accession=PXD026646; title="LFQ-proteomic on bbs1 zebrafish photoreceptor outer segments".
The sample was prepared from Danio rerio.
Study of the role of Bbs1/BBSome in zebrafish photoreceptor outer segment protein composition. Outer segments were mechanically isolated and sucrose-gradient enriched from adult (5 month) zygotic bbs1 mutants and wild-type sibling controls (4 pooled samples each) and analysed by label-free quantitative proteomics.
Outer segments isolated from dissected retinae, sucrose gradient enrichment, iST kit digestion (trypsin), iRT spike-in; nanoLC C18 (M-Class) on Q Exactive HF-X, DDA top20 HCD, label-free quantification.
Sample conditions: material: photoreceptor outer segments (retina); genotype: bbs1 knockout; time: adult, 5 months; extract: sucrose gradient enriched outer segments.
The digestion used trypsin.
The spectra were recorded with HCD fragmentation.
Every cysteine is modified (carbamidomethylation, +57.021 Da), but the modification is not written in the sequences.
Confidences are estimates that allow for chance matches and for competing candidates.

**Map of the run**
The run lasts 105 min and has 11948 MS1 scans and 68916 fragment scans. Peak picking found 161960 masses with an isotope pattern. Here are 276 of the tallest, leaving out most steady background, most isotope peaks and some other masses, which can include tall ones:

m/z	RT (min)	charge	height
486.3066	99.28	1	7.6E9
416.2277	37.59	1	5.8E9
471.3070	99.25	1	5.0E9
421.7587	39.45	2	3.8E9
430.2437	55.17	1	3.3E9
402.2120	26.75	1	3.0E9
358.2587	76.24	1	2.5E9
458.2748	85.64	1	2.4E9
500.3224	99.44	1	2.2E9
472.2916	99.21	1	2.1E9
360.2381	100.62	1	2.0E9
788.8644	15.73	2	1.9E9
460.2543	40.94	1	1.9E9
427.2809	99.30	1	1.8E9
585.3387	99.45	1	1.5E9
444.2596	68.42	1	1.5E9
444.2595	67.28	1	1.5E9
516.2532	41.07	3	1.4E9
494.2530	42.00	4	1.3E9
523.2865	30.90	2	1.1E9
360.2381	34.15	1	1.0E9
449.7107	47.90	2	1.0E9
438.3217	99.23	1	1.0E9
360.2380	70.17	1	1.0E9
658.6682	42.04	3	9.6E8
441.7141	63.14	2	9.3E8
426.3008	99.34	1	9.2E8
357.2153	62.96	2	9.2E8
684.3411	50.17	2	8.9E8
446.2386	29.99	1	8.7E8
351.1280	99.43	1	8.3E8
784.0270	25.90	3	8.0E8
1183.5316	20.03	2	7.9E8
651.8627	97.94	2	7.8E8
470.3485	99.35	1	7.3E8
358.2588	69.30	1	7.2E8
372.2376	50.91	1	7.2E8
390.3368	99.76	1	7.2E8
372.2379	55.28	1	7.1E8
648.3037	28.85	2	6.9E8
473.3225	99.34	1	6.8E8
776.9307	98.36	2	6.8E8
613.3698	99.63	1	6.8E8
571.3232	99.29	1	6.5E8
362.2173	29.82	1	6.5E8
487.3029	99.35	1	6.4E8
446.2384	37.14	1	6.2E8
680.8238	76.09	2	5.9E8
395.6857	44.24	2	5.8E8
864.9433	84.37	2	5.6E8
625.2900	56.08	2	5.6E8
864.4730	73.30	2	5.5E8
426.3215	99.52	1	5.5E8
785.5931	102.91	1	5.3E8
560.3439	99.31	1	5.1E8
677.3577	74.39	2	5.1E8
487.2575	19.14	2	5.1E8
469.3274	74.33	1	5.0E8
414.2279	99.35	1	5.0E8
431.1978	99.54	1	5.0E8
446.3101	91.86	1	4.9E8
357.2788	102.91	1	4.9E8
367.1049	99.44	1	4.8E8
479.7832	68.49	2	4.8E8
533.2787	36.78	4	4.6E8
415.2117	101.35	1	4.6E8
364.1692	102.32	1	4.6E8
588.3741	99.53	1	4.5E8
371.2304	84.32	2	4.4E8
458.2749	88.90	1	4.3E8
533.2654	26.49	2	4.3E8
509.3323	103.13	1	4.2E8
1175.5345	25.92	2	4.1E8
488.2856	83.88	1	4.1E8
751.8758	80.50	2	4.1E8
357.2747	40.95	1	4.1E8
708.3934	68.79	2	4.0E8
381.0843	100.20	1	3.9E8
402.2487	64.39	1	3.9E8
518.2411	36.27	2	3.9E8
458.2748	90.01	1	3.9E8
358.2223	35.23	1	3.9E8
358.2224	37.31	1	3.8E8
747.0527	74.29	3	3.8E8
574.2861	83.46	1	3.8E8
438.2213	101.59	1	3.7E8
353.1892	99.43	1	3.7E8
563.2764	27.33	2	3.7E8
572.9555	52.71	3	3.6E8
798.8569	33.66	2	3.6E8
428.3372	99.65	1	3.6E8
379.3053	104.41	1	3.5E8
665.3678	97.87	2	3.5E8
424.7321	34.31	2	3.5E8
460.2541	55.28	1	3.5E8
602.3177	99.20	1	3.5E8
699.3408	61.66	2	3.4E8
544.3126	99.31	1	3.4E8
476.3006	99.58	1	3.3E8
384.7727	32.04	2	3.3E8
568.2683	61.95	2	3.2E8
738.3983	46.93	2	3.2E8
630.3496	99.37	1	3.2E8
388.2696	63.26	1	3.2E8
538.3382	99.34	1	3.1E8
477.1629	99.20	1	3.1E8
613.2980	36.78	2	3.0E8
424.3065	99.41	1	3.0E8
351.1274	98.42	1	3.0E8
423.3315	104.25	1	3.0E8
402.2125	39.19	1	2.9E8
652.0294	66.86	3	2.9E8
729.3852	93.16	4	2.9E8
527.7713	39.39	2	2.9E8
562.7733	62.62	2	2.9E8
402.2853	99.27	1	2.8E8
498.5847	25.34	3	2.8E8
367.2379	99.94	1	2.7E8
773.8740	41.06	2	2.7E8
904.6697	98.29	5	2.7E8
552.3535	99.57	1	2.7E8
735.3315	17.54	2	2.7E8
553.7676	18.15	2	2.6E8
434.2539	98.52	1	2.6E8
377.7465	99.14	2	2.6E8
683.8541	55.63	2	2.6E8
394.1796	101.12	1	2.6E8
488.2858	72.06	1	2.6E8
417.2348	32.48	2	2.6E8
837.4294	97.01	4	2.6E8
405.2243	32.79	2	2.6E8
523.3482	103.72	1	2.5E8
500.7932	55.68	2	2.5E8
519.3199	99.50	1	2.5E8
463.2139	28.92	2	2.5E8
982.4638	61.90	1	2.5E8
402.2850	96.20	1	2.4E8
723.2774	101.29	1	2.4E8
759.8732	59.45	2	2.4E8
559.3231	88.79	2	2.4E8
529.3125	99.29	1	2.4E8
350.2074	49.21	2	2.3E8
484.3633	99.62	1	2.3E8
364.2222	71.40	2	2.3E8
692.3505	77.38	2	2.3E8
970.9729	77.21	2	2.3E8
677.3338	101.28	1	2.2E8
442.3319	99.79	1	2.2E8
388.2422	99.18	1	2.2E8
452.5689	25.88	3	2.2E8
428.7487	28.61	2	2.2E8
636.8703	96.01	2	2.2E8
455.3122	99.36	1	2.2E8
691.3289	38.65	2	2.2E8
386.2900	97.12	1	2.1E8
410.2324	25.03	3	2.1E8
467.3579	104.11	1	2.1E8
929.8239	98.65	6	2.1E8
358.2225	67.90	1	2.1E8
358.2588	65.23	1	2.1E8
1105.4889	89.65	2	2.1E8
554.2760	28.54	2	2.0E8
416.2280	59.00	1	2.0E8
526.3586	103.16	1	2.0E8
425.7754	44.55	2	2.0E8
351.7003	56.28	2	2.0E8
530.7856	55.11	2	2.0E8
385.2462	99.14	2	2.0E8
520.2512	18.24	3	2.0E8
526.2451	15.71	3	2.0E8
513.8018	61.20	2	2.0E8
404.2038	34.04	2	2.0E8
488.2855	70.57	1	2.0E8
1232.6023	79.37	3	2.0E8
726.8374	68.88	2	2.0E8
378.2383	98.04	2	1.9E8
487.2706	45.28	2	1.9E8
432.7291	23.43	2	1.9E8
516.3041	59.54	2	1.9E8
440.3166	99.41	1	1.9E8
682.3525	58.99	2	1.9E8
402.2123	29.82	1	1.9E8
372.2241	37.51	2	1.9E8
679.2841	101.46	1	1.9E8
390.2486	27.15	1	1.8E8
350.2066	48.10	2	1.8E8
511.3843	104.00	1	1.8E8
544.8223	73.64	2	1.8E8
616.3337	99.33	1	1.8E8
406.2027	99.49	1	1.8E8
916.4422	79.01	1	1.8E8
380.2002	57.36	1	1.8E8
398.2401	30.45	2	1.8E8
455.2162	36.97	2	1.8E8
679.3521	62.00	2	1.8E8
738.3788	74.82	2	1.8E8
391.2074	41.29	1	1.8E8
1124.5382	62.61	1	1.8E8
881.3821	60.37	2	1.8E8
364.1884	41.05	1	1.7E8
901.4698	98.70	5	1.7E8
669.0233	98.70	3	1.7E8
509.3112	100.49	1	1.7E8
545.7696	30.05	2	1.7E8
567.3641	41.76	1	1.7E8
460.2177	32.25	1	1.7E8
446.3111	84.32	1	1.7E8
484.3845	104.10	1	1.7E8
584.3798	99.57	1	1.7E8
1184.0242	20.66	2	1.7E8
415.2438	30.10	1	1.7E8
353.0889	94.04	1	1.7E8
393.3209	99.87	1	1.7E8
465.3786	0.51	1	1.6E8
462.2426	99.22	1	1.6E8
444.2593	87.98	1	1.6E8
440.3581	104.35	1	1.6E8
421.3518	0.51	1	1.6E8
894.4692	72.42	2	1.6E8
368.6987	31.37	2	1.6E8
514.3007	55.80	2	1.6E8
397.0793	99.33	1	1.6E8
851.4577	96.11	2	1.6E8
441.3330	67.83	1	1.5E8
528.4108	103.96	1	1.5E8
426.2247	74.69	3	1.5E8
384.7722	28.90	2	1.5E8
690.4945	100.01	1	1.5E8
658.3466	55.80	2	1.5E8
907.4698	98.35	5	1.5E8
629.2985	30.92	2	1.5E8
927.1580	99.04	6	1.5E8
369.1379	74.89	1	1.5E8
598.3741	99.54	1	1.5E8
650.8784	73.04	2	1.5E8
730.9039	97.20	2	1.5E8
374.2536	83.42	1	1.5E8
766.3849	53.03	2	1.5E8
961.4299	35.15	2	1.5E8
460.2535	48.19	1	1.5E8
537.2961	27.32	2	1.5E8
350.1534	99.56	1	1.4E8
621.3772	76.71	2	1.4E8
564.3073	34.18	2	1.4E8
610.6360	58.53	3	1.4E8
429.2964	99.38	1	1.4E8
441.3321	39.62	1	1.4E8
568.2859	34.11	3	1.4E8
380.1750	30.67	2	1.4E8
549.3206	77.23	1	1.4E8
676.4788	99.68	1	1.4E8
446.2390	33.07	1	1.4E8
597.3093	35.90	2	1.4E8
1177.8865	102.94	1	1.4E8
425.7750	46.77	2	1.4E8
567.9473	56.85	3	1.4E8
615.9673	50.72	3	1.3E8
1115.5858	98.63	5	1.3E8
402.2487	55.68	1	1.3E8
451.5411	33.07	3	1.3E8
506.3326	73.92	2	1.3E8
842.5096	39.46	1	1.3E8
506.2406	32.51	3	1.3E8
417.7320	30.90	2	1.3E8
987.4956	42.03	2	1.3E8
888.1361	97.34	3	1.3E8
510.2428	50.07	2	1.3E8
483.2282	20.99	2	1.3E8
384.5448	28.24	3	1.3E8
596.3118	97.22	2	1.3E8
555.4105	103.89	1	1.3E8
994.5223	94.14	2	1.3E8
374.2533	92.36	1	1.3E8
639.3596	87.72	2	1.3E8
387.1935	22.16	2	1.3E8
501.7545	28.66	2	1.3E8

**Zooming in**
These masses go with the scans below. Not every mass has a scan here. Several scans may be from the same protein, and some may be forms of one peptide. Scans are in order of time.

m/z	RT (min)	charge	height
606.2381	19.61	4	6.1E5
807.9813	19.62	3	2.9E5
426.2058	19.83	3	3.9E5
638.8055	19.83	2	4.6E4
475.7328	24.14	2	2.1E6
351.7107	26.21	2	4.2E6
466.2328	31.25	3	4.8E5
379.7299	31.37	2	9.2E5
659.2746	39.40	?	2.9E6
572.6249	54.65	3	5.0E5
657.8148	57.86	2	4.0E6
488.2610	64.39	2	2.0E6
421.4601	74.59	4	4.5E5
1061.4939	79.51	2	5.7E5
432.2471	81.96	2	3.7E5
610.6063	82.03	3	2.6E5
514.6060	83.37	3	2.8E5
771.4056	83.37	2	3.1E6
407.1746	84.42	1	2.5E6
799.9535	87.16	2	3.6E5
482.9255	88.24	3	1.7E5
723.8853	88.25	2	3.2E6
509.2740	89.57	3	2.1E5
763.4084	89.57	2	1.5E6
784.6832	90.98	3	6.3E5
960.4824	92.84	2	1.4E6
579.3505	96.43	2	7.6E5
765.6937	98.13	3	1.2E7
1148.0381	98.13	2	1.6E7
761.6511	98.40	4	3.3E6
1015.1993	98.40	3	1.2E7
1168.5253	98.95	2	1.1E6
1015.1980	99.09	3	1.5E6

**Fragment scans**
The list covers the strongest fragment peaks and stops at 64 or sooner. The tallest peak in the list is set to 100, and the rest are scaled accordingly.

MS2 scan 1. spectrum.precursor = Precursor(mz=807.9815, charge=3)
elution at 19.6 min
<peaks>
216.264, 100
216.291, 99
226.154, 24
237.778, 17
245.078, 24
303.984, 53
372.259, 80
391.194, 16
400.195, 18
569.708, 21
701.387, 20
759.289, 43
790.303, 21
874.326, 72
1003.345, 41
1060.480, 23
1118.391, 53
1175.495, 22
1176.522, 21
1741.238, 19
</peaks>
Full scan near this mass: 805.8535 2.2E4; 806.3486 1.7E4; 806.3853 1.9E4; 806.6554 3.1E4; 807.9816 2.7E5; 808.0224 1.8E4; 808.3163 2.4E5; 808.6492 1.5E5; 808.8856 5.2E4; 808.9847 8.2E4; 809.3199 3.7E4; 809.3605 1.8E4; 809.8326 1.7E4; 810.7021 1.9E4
Leading candidate: RGADDDEDEDEDDEDDVDPKK
Reliability: probable
Annotation: 226.154 PK internal | 245.078 DE internal | 372.259 y3+ | 400.195 b4+ | 701.387 y6+ | 759.289 b7+ | 874.326 b8+ | 1003.345 b9+ | 1060.480 y9+ | 1118.391 b10+ | 1175.495 y10+

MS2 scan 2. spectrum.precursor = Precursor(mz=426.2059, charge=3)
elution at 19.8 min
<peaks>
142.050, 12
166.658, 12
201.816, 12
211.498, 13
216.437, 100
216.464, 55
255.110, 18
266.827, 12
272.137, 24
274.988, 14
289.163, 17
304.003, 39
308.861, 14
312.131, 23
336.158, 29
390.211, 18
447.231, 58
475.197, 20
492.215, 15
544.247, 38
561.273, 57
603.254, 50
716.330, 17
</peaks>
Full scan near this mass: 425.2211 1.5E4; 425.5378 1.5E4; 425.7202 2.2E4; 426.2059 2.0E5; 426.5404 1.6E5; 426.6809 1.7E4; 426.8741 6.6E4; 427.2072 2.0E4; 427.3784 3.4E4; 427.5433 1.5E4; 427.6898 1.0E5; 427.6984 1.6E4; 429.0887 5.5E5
Leading candidate: SSHYQLNGTNR
Reliability: confident
Annotation: 272.137 y2-NH3+ | 289.163 y2+ | 312.131 b3+ | 390.211 y3+ | 447.231 y4+ | 475.197 b4+ | 544.247 y5-NH3+ | 561.273 y5+ | 603.254 b5+ | 716.330 b6+

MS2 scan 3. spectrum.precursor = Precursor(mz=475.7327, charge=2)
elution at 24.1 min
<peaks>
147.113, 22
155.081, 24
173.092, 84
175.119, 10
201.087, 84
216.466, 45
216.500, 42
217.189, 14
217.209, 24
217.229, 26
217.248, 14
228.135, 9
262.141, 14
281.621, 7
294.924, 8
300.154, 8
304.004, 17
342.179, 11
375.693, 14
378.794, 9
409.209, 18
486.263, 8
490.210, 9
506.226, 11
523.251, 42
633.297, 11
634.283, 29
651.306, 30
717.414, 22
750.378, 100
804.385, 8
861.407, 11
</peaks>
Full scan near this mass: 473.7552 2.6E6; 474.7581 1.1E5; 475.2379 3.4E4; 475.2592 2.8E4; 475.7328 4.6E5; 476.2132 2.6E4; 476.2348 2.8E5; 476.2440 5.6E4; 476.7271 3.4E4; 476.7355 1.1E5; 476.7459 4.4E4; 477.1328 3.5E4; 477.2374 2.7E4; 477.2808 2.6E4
Leading candidate: AEVQNFDK
Reliability: confident
Annotation: 147.113 y1+ | 173.092 a2+ | 201.087 b2+ | 228.135 VQ internal | 262.141 y2+ | 300.154 b3+ | 342.179 VQN internal | 375.693 y6++ | 409.209 y3+ | 506.226 y4-NH3+ | 523.251 y4+ | 633.297 y5-H2O+ | 634.283 y5-NH3+ | 651.306 y5+ | 750.378 y6+ | 861.407 y7-H2O+

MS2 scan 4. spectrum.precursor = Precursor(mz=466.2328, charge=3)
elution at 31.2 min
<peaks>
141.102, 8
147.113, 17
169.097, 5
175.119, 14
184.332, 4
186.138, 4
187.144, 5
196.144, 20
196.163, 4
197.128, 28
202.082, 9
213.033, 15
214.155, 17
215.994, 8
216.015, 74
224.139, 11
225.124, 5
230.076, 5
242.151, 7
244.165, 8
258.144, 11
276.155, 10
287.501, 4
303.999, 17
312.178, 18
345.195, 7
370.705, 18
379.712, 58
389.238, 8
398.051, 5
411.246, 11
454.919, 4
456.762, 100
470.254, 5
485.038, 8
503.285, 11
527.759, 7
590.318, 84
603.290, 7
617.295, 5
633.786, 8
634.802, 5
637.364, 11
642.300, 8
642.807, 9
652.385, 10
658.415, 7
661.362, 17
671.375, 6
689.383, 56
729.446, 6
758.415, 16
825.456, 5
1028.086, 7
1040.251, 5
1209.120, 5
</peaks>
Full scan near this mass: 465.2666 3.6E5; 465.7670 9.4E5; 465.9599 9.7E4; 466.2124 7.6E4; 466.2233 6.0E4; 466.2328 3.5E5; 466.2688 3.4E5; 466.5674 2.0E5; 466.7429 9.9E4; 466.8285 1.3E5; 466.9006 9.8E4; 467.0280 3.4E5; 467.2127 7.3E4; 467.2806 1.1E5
Leading candidate: INDDGTEQLVHR
Reliability: probable
Annotation: 175.119 y1+ | 312.178 y2+ | 411.246 y3+ | 470.254 y8++ | 633.786 y11-NH3++ | 642.300 y11++ | 642.807 y11++ M+1 | 652.385 y5+

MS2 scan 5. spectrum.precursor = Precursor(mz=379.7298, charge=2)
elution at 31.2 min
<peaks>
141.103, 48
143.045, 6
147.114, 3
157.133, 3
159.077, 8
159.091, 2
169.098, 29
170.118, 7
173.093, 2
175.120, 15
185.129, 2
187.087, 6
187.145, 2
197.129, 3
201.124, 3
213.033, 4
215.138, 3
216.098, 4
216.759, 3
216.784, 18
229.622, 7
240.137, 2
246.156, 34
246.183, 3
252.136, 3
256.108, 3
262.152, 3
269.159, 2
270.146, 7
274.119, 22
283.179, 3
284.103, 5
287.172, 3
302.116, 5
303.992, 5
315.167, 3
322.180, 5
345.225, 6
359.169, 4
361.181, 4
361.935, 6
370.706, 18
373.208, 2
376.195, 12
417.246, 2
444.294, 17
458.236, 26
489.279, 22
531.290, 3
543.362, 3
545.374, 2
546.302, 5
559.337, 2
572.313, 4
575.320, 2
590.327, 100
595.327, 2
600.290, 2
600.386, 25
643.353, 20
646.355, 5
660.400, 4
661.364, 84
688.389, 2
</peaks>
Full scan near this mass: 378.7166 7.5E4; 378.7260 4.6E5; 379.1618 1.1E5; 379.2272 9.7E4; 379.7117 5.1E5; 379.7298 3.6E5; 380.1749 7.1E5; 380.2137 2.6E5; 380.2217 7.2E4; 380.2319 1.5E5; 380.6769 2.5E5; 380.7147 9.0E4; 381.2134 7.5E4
Leading candidate: SAGVVGIR
Reliability: probable
Annotation: 159.077 b2+ | 175.120 y1+ | 216.098 b3+ | 287.172 a4+ | 315.167 b4+ | 345.225 y3+ | 444.294 y4+ | 543.362 y5+ | 600.386 y6+

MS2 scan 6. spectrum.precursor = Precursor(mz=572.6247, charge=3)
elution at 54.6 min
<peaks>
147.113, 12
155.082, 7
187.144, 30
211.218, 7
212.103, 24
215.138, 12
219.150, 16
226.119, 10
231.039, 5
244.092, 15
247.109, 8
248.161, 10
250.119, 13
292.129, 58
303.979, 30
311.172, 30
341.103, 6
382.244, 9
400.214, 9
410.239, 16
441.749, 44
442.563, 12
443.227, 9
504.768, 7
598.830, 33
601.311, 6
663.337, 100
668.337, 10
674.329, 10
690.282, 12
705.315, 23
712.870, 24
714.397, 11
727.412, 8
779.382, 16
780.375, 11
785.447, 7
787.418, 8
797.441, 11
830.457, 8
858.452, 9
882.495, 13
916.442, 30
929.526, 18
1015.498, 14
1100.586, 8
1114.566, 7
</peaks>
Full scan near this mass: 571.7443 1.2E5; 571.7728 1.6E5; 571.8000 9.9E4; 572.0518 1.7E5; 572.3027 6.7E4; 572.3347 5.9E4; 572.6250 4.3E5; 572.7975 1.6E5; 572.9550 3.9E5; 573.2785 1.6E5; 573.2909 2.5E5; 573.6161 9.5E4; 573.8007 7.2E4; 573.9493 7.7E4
Leading candidate: SGFVPNVVHSSEEVTK
Reliability: confident
Annotation: 147.113 y1+ | 248.161 y2+ | 292.129 b3+ | 311.172 VPN internal | 410.239 VPNV internal | 663.337 y12++ | 674.329 y6-H2O+ | 712.870 y13++ | 779.382 y7+ | 916.442 y8+ | 1015.498 y9+ | 1114.566 y10+

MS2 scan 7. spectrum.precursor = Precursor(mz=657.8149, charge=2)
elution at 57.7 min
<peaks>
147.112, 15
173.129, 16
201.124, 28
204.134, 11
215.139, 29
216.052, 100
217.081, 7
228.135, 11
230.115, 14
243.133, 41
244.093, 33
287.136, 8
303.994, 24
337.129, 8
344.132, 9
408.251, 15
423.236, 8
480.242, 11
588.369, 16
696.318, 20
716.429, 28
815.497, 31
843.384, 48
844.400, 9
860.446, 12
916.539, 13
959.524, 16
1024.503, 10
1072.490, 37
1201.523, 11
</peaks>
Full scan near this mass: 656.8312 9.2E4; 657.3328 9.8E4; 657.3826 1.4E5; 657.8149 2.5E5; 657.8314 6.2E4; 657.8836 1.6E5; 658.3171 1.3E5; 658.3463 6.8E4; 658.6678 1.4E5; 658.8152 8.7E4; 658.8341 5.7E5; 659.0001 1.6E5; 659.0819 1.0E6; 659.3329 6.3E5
Leading candidate: IETQFTDFEGK
Reliability: confident
Annotation: 147.112 y1+ | 204.134 y2+ | 215.139 a2+ | 243.133 b2+ | 480.242 y4+ | 696.318 y6+ | 843.384 y7+ | 1072.490 y9+ | 1201.523 y10+

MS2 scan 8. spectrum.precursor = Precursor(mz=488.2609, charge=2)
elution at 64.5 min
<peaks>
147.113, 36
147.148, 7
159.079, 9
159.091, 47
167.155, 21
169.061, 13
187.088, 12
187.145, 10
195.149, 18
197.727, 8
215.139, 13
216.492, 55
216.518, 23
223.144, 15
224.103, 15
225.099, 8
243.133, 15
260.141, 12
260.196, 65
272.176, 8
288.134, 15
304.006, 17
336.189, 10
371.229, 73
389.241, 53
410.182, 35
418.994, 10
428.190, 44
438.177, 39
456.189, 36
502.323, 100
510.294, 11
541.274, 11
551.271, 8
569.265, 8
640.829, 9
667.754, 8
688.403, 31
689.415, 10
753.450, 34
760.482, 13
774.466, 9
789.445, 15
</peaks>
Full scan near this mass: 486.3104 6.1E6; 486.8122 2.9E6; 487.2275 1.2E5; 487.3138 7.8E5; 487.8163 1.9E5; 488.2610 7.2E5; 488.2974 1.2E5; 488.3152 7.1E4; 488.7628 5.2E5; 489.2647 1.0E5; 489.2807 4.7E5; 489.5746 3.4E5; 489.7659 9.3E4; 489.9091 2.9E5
Leading candidate: EGTWIELK
Reliability: confident
Annotation: 147.113 y1+ | 159.079 a2+ | 159.091 imm(W) | 169.061 b2-H2O+ | 215.139 IE-CO internal | 243.133 IE internal | 260.141 TW-CO internal | 260.196 y2+ | 288.134 TW internal | 336.189 y5-NH3++ | 371.229 y3-H2O+ | 389.241 y3+ | 456.189 b4-H2O+ | 502.323 y4+ | 569.265 b5-H2O+ | 688.403 y5+ | 789.445 y6+

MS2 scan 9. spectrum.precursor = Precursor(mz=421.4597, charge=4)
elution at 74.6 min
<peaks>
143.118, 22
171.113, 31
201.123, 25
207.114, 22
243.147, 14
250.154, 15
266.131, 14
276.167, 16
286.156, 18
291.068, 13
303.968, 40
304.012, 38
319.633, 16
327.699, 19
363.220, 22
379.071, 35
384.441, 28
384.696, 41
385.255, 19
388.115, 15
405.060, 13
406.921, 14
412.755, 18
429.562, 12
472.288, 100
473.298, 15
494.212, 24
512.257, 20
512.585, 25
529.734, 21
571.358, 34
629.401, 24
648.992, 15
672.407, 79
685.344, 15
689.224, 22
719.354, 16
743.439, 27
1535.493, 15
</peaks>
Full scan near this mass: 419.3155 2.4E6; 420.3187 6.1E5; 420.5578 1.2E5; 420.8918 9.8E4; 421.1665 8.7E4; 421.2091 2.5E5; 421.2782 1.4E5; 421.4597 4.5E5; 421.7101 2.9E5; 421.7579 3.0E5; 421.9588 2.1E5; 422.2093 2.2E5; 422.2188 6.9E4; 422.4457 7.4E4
Leading candidate: unknown
Several fragments fit a peptide of similar m/z: VATVSLPR (2+), giving 171.113 b2+ | 385.255 y3+ | 472.288 y4+ | 571.358 y5+ | 672.407 y6+ | 743.439 y7+

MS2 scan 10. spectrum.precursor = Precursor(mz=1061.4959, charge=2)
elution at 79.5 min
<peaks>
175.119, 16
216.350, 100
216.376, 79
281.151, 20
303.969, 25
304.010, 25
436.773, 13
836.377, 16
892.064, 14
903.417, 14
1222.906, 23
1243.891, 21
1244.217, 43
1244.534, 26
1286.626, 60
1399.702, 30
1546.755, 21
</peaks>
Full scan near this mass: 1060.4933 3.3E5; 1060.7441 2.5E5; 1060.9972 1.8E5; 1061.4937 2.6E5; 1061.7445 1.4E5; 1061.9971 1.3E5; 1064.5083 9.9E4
Leading candidate: STNGDTFLGGEDFDQHLLR
Reliability: possible
Annotation: 175.119 y1+ | 836.377 b8+ | 1286.626 y11+ | 1399.702 y12+ | 1546.755 y13+

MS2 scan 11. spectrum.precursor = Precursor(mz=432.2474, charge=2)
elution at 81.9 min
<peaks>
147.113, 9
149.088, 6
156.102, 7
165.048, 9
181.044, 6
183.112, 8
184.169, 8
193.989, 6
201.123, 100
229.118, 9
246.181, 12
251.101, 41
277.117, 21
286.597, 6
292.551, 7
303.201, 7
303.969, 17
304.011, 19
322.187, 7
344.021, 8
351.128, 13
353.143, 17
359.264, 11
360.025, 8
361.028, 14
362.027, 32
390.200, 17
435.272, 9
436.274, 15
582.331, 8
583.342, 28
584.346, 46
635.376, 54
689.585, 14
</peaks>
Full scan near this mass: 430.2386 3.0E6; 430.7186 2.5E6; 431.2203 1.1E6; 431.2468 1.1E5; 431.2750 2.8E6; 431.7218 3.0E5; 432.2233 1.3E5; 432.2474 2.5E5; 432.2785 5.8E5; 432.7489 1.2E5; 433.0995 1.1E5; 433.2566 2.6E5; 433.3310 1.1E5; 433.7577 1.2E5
Leading candidate: DIFELVK
Reliability: probable
Annotation: 147.113 y1+ | 201.123 a2+ | 229.118 b2+ | 246.181 y2+ | 359.264 y3+ | 390.200 IFE internal | 635.376 y5+

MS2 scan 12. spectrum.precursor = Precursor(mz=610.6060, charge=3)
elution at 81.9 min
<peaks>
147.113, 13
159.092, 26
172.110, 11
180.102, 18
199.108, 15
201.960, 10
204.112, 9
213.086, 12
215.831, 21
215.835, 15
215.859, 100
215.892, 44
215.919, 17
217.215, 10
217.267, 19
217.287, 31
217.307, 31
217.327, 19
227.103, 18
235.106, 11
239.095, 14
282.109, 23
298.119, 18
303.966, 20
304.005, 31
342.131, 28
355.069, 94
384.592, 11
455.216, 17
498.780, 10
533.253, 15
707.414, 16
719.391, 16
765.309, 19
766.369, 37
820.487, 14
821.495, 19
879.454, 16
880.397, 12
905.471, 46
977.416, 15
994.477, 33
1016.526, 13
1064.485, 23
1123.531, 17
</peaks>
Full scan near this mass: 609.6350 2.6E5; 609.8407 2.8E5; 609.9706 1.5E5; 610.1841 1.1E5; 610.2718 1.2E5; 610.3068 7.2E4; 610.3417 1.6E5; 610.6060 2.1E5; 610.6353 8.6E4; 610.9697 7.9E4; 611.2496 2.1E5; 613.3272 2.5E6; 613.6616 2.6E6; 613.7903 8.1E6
Leading candidate: HM(ox)FWFPSEAFQEEK picked at isotope +1
Reliability: unlikely
Annotation: 147.113 y1+ | 159.092 imm(W) | 533.253 y4+ | 765.309 b5+ | 880.397 y7+ | 1064.485 y9+

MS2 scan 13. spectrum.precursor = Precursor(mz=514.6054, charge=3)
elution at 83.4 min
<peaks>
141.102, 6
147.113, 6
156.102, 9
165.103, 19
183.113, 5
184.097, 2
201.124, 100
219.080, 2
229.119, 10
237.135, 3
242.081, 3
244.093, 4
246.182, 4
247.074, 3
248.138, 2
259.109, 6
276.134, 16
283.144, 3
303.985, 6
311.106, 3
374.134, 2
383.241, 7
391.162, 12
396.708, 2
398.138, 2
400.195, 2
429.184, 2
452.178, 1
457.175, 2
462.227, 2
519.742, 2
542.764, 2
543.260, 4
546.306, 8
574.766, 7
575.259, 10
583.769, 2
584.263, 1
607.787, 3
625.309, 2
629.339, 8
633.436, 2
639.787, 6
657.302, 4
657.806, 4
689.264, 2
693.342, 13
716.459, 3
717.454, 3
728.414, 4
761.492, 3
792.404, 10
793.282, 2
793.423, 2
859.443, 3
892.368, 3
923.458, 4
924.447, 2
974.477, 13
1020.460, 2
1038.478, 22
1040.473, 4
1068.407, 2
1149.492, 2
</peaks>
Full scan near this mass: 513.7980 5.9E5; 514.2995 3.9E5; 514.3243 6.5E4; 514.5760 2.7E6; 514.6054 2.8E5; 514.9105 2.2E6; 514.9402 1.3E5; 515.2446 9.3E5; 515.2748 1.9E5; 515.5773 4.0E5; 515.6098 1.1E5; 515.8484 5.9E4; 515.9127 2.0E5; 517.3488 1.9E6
Leading candidate: M(ox)YSPSQAGAFILIK
Reliability: probable
Annotation: 147.113 y1+ | 311.106 b2+ | 398.138 b3+ | 633.436 y5+ | 761.492 y7+
Probably mixed in: DIFQDMVM(ox)YHVK (3+), giving 229.119 b2+ | 246.182 y2+ | 383.241 y3+ | 546.306 y4+ | 693.342 y5+ | 792.404 y6+ | 1038.478 y8+

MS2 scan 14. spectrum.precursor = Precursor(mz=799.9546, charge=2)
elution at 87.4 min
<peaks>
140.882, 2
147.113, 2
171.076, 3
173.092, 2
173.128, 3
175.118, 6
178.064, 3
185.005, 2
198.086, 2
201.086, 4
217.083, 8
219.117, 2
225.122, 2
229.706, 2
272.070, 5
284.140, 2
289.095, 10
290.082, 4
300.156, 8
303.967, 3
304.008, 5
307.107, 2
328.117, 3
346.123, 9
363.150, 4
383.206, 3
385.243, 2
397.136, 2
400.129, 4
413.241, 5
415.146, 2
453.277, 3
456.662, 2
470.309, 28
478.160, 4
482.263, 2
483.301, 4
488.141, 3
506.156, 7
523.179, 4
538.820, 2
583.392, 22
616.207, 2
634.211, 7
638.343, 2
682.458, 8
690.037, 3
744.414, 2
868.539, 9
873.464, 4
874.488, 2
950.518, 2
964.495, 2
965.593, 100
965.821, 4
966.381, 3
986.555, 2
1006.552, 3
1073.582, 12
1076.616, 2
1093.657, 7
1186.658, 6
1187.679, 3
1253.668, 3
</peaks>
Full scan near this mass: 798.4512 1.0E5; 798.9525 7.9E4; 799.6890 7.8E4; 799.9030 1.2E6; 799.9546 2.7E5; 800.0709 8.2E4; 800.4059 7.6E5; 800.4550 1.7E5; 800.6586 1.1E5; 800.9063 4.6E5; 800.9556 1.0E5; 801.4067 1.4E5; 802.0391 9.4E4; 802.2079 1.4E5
Leading candidate: AEVLISIEANEAIVK
Reliability: probable
Annotation: 147.113 y1+ | 173.092 a2+ | 201.086 b2+ | 300.156 b3+ | 385.243 a4+ | 413.241 b4+ | 744.414 y7+ | 873.464 y8+ | 986.555 y9+ | 1073.582 y10+ | 1186.658 y11+
Probably mixed in: TDECQPWVLPVVR (2+), giving 175.118 y1+ | 217.083 b2+ | 346.123 b3+ | 470.309 y4+ | 506.156 b4+ | 583.392 y5+ | 634.211 b5+ | 682.458 y6+ | 868.539 y7+ | 965.593 y8+ | 1093.657 y9+

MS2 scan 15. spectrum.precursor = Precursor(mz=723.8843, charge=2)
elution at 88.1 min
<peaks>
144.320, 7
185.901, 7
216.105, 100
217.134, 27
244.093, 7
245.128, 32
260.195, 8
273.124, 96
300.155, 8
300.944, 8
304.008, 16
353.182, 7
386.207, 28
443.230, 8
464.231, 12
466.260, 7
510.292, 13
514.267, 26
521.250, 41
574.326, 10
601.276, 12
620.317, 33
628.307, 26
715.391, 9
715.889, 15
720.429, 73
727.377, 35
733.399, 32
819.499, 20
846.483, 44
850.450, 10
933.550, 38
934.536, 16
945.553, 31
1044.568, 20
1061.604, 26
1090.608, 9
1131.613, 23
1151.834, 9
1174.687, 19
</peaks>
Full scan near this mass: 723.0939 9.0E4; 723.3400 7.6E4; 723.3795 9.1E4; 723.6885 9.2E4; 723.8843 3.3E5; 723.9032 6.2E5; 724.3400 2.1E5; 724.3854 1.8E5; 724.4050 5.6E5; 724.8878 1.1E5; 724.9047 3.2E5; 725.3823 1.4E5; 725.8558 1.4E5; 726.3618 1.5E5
Leading candidate: SDIGEVLLVGGMTR
Reliability: confident
Annotation: 300.155 IGE internal | 464.231 y4+ | 521.250 y5+ | 601.276 b6+ | 620.317 y6+ | 715.391 y7-H2O+ | 733.399 y7+ | 846.483 y8+ | 945.553 y9+ | 1131.613 y11+

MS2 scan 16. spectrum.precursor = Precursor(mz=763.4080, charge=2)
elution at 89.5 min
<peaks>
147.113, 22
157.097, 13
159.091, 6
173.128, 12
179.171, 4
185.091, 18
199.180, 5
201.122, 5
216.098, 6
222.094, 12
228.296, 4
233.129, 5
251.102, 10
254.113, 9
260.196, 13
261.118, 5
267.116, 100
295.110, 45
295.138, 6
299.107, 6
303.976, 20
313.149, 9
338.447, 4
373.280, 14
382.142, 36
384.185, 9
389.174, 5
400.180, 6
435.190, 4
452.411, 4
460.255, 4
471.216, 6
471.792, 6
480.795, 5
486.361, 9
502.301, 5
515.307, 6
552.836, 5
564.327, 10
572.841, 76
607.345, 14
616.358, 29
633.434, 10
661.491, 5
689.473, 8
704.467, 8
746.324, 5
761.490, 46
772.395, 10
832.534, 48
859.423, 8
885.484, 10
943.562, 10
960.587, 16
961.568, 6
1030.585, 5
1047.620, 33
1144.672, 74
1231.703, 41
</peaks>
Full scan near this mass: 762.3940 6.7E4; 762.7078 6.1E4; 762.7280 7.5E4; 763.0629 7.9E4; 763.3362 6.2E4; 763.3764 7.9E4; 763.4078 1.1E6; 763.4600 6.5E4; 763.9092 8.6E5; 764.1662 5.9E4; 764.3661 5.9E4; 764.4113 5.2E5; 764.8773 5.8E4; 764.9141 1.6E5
Compared with scan 13, the neutral mass is about 15.99 Da lighter. Recurring here: scan 13's y1+, y5+ and y7+. Moved by the same mass: that scan's b2+ to 295.110, b3+ to 382.142.
Leading candidate: MYSPSQAGAFILIK
Reliability: confident
Annotation: 147.113 y1+ | 157.097 SP-CO internal | 185.091 SP internal | 216.098 SQ internal | 251.102 YS internal | 260.196 y2+ | 267.116 a2+ | 295.110 b2+ | 295.138 PSQ-H2O internal | 313.149 PSQ internal | 373.280 y3+ | 382.142 b3+ | 384.185 PSQA internal | 400.180 SPSQ internal | 435.190 YSPS internal | 480.795 y9++ | 486.361 y4+ | 515.307 y10-H2O++ | 564.327 y11-NH3++ | 572.841 y11++ | 607.345 y12-H2O++ | 616.358 y12++ | 633.434 y5+ | 704.467 y6+ | 761.490 y7+ | 832.534 y8+ | 943.562 y9-NH3+ | 960.587 y9+ | 1030.585 y10-NH3+ | 1047.620 y10+ | 1144.672 y11+ | 1231.703 y12+

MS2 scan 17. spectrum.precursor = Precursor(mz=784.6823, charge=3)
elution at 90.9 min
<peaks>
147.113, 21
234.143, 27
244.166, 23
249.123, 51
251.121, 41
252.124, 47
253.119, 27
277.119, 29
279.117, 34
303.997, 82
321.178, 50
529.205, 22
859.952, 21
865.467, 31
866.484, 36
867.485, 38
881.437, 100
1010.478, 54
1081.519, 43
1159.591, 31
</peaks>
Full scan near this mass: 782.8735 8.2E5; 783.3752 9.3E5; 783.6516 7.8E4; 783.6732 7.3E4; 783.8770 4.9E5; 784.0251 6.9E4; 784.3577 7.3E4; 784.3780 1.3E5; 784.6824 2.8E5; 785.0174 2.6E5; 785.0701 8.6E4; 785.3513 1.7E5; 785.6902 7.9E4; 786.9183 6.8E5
Leading candidate: EFTGFDALENM(ox)AEGDQFLSSK
Reliability: probable
Annotation: 147.113 y1+ | 234.143 y2+ | 249.123 a2+ | 277.119 b2+ | 321.178 y3+ | 881.437 y8+ | 1010.478 y9+ | 1081.519 y10+

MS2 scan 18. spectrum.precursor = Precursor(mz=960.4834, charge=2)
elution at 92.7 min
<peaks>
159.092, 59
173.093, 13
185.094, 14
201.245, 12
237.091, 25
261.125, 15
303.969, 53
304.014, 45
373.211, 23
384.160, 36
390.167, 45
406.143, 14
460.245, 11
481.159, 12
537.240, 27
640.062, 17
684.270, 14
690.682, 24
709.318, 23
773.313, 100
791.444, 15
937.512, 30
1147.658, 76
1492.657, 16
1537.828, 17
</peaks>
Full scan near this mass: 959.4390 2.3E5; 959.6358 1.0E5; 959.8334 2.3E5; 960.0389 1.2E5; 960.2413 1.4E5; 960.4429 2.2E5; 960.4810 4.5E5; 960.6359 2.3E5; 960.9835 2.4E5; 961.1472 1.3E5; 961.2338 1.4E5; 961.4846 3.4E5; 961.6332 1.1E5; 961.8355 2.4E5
Leading candidate: NNKPQLLEPIPYEFM(ox)A
Reliability: probable
Annotation: 173.093 y2-CH4SO+ | 237.091 y2+ | 261.125 PY internal | 384.160 y3+ | 390.167 PYE internal | 684.270 PYEFM(ox) internal | 709.318 y6-CH4SO+ | 773.313 y6+ | 791.444 b7-NH3+ | 937.512 b8+ | 1147.658 b10+

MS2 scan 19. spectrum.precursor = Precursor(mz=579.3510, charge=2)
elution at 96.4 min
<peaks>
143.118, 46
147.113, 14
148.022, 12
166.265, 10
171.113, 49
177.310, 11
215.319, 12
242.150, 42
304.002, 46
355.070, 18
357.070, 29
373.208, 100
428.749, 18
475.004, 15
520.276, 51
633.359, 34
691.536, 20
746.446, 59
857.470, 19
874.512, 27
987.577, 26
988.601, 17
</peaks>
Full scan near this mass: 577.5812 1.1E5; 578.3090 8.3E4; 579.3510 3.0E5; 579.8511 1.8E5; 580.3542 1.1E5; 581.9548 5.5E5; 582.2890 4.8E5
Leading candidate: AVLQLLFPEK
Reliability: confident
Annotation: 143.118 a2+ | 147.113 y1+ | 171.113 b2+ | 242.150 LQ internal | 373.208 y3+ | 428.749 y7-H2O++ | 520.276 y4+ | 633.359 y5+ | 746.446 y6+ | 857.470 y7-NH3+ | 874.512 y7+

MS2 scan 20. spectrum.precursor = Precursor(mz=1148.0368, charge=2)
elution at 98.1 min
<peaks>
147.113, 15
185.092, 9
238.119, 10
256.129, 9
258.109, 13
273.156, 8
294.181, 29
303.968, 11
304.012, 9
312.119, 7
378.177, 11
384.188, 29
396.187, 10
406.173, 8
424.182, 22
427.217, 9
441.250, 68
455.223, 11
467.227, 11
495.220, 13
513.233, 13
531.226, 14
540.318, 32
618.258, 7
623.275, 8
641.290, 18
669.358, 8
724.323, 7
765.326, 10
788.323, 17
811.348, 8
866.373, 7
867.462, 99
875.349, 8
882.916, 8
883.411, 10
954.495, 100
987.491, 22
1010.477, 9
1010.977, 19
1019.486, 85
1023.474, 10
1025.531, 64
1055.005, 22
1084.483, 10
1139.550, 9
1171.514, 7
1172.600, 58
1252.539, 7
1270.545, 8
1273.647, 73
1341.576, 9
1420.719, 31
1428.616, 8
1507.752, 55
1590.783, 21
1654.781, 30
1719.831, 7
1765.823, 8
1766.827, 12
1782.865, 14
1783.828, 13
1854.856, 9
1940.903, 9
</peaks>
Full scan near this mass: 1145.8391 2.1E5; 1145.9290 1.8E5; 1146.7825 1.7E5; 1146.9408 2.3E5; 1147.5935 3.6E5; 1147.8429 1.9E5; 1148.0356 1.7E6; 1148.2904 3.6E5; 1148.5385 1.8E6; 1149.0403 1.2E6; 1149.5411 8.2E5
Leading candidate: ADAPSAQM(ox)SFTFASPTEVFFK
Reliability: confident
Annotation: 147.113 y1+ | 185.092 PS internal | 238.119 APS-H2O internal | 256.129 APS internal | 258.109 b3+ | 294.181 y2+ | 384.188 PSAQ internal | 424.182 b5-H2O+ | 427.217 PTEV internal | 441.250 y3+ | 467.227 FTFA internal | 495.220 b6-H2O+ | 513.233 b6+ | 531.226 PSAQM(ox) internal | 540.318 y4+ | 618.258 PSAQM(ox)S internal | 623.275 b7-H2O+ | 641.290 b7+ | 669.358 y5+ | 724.323 b8-CH4SO+ | 788.323 b8+ | 867.462 y7+ | 875.349 b9+ | 882.916 y15-H2O++ | 883.411 y15-NH3++ | 954.495 y8+ | 987.491 y18-CH4SO++ | 1010.477 y18-H2O++ | 1010.977 y18-NH3++ | 1019.486 y18++ | 1025.531 y9+ | 1055.005 y19++ | 1172.600 y10+ | 1252.539 b12-H2O+ | 1270.545 b12+ | 1273.647 y11+ | 1341.576 b13+ | 1420.719 y12+ | 1428.616 b14+ | 1507.752 y13+ | 1590.783 y14-CH4SO+ | 1654.781 y14+ | 1765.823 y15-NH3+ | 1766.827 y15-NH3+ M+1 | 1940.903 y17+

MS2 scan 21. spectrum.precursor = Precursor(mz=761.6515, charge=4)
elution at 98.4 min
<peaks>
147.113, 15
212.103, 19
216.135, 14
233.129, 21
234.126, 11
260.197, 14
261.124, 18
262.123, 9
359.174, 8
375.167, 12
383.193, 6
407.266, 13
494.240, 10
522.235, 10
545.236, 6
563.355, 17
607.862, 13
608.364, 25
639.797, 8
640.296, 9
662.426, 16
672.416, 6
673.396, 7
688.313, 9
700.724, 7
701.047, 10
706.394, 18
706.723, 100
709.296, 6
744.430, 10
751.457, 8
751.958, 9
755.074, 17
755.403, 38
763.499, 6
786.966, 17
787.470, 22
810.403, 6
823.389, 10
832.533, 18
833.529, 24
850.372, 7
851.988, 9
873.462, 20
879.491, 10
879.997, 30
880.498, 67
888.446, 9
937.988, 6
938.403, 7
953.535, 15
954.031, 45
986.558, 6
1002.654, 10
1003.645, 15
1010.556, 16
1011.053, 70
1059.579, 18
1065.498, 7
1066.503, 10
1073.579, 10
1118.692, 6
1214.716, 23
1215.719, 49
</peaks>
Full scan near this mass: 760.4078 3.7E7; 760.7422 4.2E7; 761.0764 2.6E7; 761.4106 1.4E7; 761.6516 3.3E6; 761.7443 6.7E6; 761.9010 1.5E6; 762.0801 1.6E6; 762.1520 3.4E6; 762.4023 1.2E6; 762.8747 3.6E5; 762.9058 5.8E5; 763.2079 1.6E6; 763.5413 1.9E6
Against scan 14, this peptide measures about 1444.68 Da heavier. Shared peaks include scan 14's y1+, y7+, y8+, y9+ and y10+.
Leading candidate: AQSELVSASDEATRAEVLISIEANEAIVK
Reliability: probable
Annotation: 147.113 y1+ | 673.396 y6+ | 744.430 y7+ | 823.389 b16++ | 873.462 y8+ | 986.558 y9+ | 1073.579 y10+
Probably mixed in: YPNFGEAASKPDGLAVVGVFLK (3+), giving 260.197 y2+ | 261.124 b2+ | 375.167 b3+ | 407.266 y3+ | 522.235 b4+ | 563.355 y5+ | 662.426 y6+ | 832.533 y8+ | 850.372 b8+ | 1065.498 b10+ | 1214.716 y12+

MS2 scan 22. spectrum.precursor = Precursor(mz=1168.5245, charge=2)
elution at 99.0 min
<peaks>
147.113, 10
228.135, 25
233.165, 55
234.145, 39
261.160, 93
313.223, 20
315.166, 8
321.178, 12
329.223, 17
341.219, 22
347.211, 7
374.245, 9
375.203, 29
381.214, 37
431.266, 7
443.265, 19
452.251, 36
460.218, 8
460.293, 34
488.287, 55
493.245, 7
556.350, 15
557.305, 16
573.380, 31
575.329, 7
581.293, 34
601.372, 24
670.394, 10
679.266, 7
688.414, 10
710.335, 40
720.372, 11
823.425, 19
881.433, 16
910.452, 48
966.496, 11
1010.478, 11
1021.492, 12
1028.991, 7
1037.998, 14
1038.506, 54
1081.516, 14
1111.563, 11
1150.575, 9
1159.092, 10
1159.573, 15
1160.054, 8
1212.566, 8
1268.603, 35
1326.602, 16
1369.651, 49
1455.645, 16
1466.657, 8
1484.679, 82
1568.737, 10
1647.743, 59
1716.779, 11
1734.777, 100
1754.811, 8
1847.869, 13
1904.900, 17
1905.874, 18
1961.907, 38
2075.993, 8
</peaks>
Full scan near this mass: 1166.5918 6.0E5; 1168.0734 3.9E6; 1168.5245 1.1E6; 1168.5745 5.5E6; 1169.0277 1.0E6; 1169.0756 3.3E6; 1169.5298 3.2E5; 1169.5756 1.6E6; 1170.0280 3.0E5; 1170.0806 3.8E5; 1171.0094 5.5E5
Relative to scan 17, the neutral mass is about 15.99 Da lighter. Recurring here: that scan's y1+, y2+, y3+, y8+, y9+ and y10+.
Leading candidate: EFTGFDALENMAEGDQFLSSK
Reliability: probable
Annotation: 147.113 y1+ | 234.145 y2+ | 321.178 y3+ | 679.266 b6-H2O+ | 881.433 y8+ | 1010.478 y9+ | 1081.516 y10+ | 1212.566 y11+ | 1326.602 y12+ | 1455.645 y13+ | 1568.737 y14+ | 1754.811 y16+

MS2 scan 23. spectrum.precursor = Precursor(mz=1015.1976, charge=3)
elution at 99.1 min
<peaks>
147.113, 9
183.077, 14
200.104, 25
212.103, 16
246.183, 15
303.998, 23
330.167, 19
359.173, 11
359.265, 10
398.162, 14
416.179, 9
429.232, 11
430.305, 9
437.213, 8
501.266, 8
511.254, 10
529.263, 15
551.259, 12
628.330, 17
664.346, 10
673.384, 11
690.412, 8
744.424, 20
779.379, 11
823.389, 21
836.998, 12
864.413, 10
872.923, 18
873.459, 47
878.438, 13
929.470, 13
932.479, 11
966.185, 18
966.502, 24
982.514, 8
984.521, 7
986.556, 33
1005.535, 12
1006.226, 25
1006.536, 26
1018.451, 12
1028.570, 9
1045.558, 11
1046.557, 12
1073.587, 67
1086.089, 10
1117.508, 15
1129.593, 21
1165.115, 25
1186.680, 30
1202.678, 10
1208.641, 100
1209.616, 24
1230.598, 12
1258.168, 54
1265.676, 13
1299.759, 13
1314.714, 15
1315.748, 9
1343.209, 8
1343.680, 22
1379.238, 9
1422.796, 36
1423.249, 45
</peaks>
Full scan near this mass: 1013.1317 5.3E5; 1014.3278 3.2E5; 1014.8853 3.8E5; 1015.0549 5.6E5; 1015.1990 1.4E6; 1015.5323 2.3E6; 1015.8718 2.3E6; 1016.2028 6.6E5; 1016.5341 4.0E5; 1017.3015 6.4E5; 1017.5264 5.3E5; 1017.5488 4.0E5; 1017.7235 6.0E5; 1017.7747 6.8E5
The same neutral mass as scan 21, in a different charge state. Shared peaks include scan 21's b16++, y1+, y6+, y7+, y8+, y9+ and y10+.
Leading candidate: AQSELVSASDEATRAEVLISIEANEAIVK
Reliability: confident
Annotation: 147.113 y1+ | 183.077 b2-NH3+ | 200.104 b2+ | 246.183 y2+ | 330.167 SEL internal | 359.265 y3+ | 398.162 b4-H2O+ | 416.179 b4+ | 429.232 SELV internal | 430.305 y4+ | 501.266 a5+ | 511.254 b5-H2O+ | 529.263 b5+ | 628.330 b6+ | 673.384 y6+ | 744.424 y7+ | 823.389 b16++ | 864.413 b17-NH3++ | 872.923 b17++ | 873.459 y8+ | 929.470 b18++ | 986.556 y9+ | 1028.570 y19++ | 1073.587 y10+ | 1086.089 y20++ | 1117.508 b11+ | 1129.593 y21++ | 1165.115 y22++ | 1186.680 y11+ | 1208.641 y23++ | 1258.168 y24++ | 1299.759 y12+ | 1314.714 y25++ | 1379.238 y26++

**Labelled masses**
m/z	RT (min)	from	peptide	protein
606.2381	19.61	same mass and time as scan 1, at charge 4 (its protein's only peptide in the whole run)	RGADDDEDEDEDDEDDVDPKK	ptmab (rests on one peptide)
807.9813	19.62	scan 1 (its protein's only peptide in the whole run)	RGADDDEDEDEDDEDDVDPKK	ptmab (rests on one peptide)
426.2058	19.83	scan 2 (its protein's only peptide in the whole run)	SSHYQLNGTNR	susd5 (rests on one peptide)
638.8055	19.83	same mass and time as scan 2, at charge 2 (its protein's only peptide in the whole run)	SSHYQLNGTNR	susd5 (rests on one peptide)
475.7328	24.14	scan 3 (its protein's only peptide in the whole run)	AEVQNFDK	tmsb1 (rests on one peptide)
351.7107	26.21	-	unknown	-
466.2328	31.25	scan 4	INDDGTEQLVHR	cpne7
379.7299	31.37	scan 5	SAGVVGIR	slc38a5a
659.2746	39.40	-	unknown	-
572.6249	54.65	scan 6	SGFVPNVVHSSEEVTK	rab39ba
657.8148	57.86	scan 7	IETQFTDFEGK	slc38a5a
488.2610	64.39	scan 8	EGTWIELK	rpl21
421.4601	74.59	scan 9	unknown	-
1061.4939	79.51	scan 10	STNGDTFLGGEDFDQHLLR (uncertain)	hspa9, if the peptide is right
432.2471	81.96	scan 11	DIFELVK	rab39ba
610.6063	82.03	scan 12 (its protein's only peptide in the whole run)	HM(ox)FWFPSEAFQEEK picked at isotope +1 (only a guess)	susd5, if the peptide is right (rests on one peptide)
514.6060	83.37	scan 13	M(ox)YSPSQAGAFILIK	hspa9
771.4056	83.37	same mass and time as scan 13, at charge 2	M(ox)YSPSQAGAFILIK	hspa9
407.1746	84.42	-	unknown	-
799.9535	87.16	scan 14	AEVLISIEANEAIVK	atp5f1d
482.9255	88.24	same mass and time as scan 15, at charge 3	SDIGEVLLVGGMTR	hspa9
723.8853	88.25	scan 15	SDIGEVLLVGGMTR	hspa9
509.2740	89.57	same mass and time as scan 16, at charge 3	MYSPSQAGAFILIK	hspa9
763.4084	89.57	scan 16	MYSPSQAGAFILIK	hspa9
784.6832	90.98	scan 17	EFTGFDALENM(ox)AEGDQFLSSK	slc38a5a
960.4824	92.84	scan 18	NNKPQLLEPIPYEFM(ox)A	rpl21
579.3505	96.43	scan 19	AVLQLLFPEK	slc38a5a
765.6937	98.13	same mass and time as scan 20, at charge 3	ADAPSAQM(ox)SFTFASPTEVFFK	atp5f1d
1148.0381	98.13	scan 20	ADAPSAQM(ox)SFTFASPTEVFFK	atp5f1d
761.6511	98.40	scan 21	AQSELVSASDEATRAEVLISIEANEAIVK	atp5f1d
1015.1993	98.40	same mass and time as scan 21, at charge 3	AQSELVSASDEATRAEVLISIEANEAIVK	atp5f1d
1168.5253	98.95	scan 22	EFTGFDALENMAEGDQFLSSK	slc38a5a
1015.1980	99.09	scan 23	AQSELVSASDEATRAEVLISIEANEAIVK	atp5f1d

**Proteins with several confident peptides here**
- Scans 5, 7, 17, 19 and 22: 4 peptides of Sodium-coupled neutral amino acid transporter 3 (slc38a5a, A0A8M2BEJ3). These scans cover residues 21-41, 46-56, 111-118 and 379-388 of its 491 residues.
- Scans 6 and 11: 2 peptides of RAB39B, member RAS oncogene family a (rab39ba, A5PLA1). These scans cover residues 170-176 and 191-206 of its 213 residues.
- Scans 8 and 18: 2 peptides of Large ribosomal subunit protein eL21 (rpl21, Q6IQQ0). These scans cover residues 122-129 and 145-160 of its 160 residues.
- Scans 13, 15 and 16: 2 peptides of Stress-70 protein, mitochondrial (hspa9, Q5XJ12). These scans cover residues 163-176 and 381-394 of its 682 residues. Scan 10 may belong here too.
- Scans 14, 20, 21 and 23: 3 peptides of ATP synthase F(1) complex subunit delta, mitochondrial (atp5f1d, Q6P1J5). These scans cover residues 22-42 and 128-156 of its 159 residues.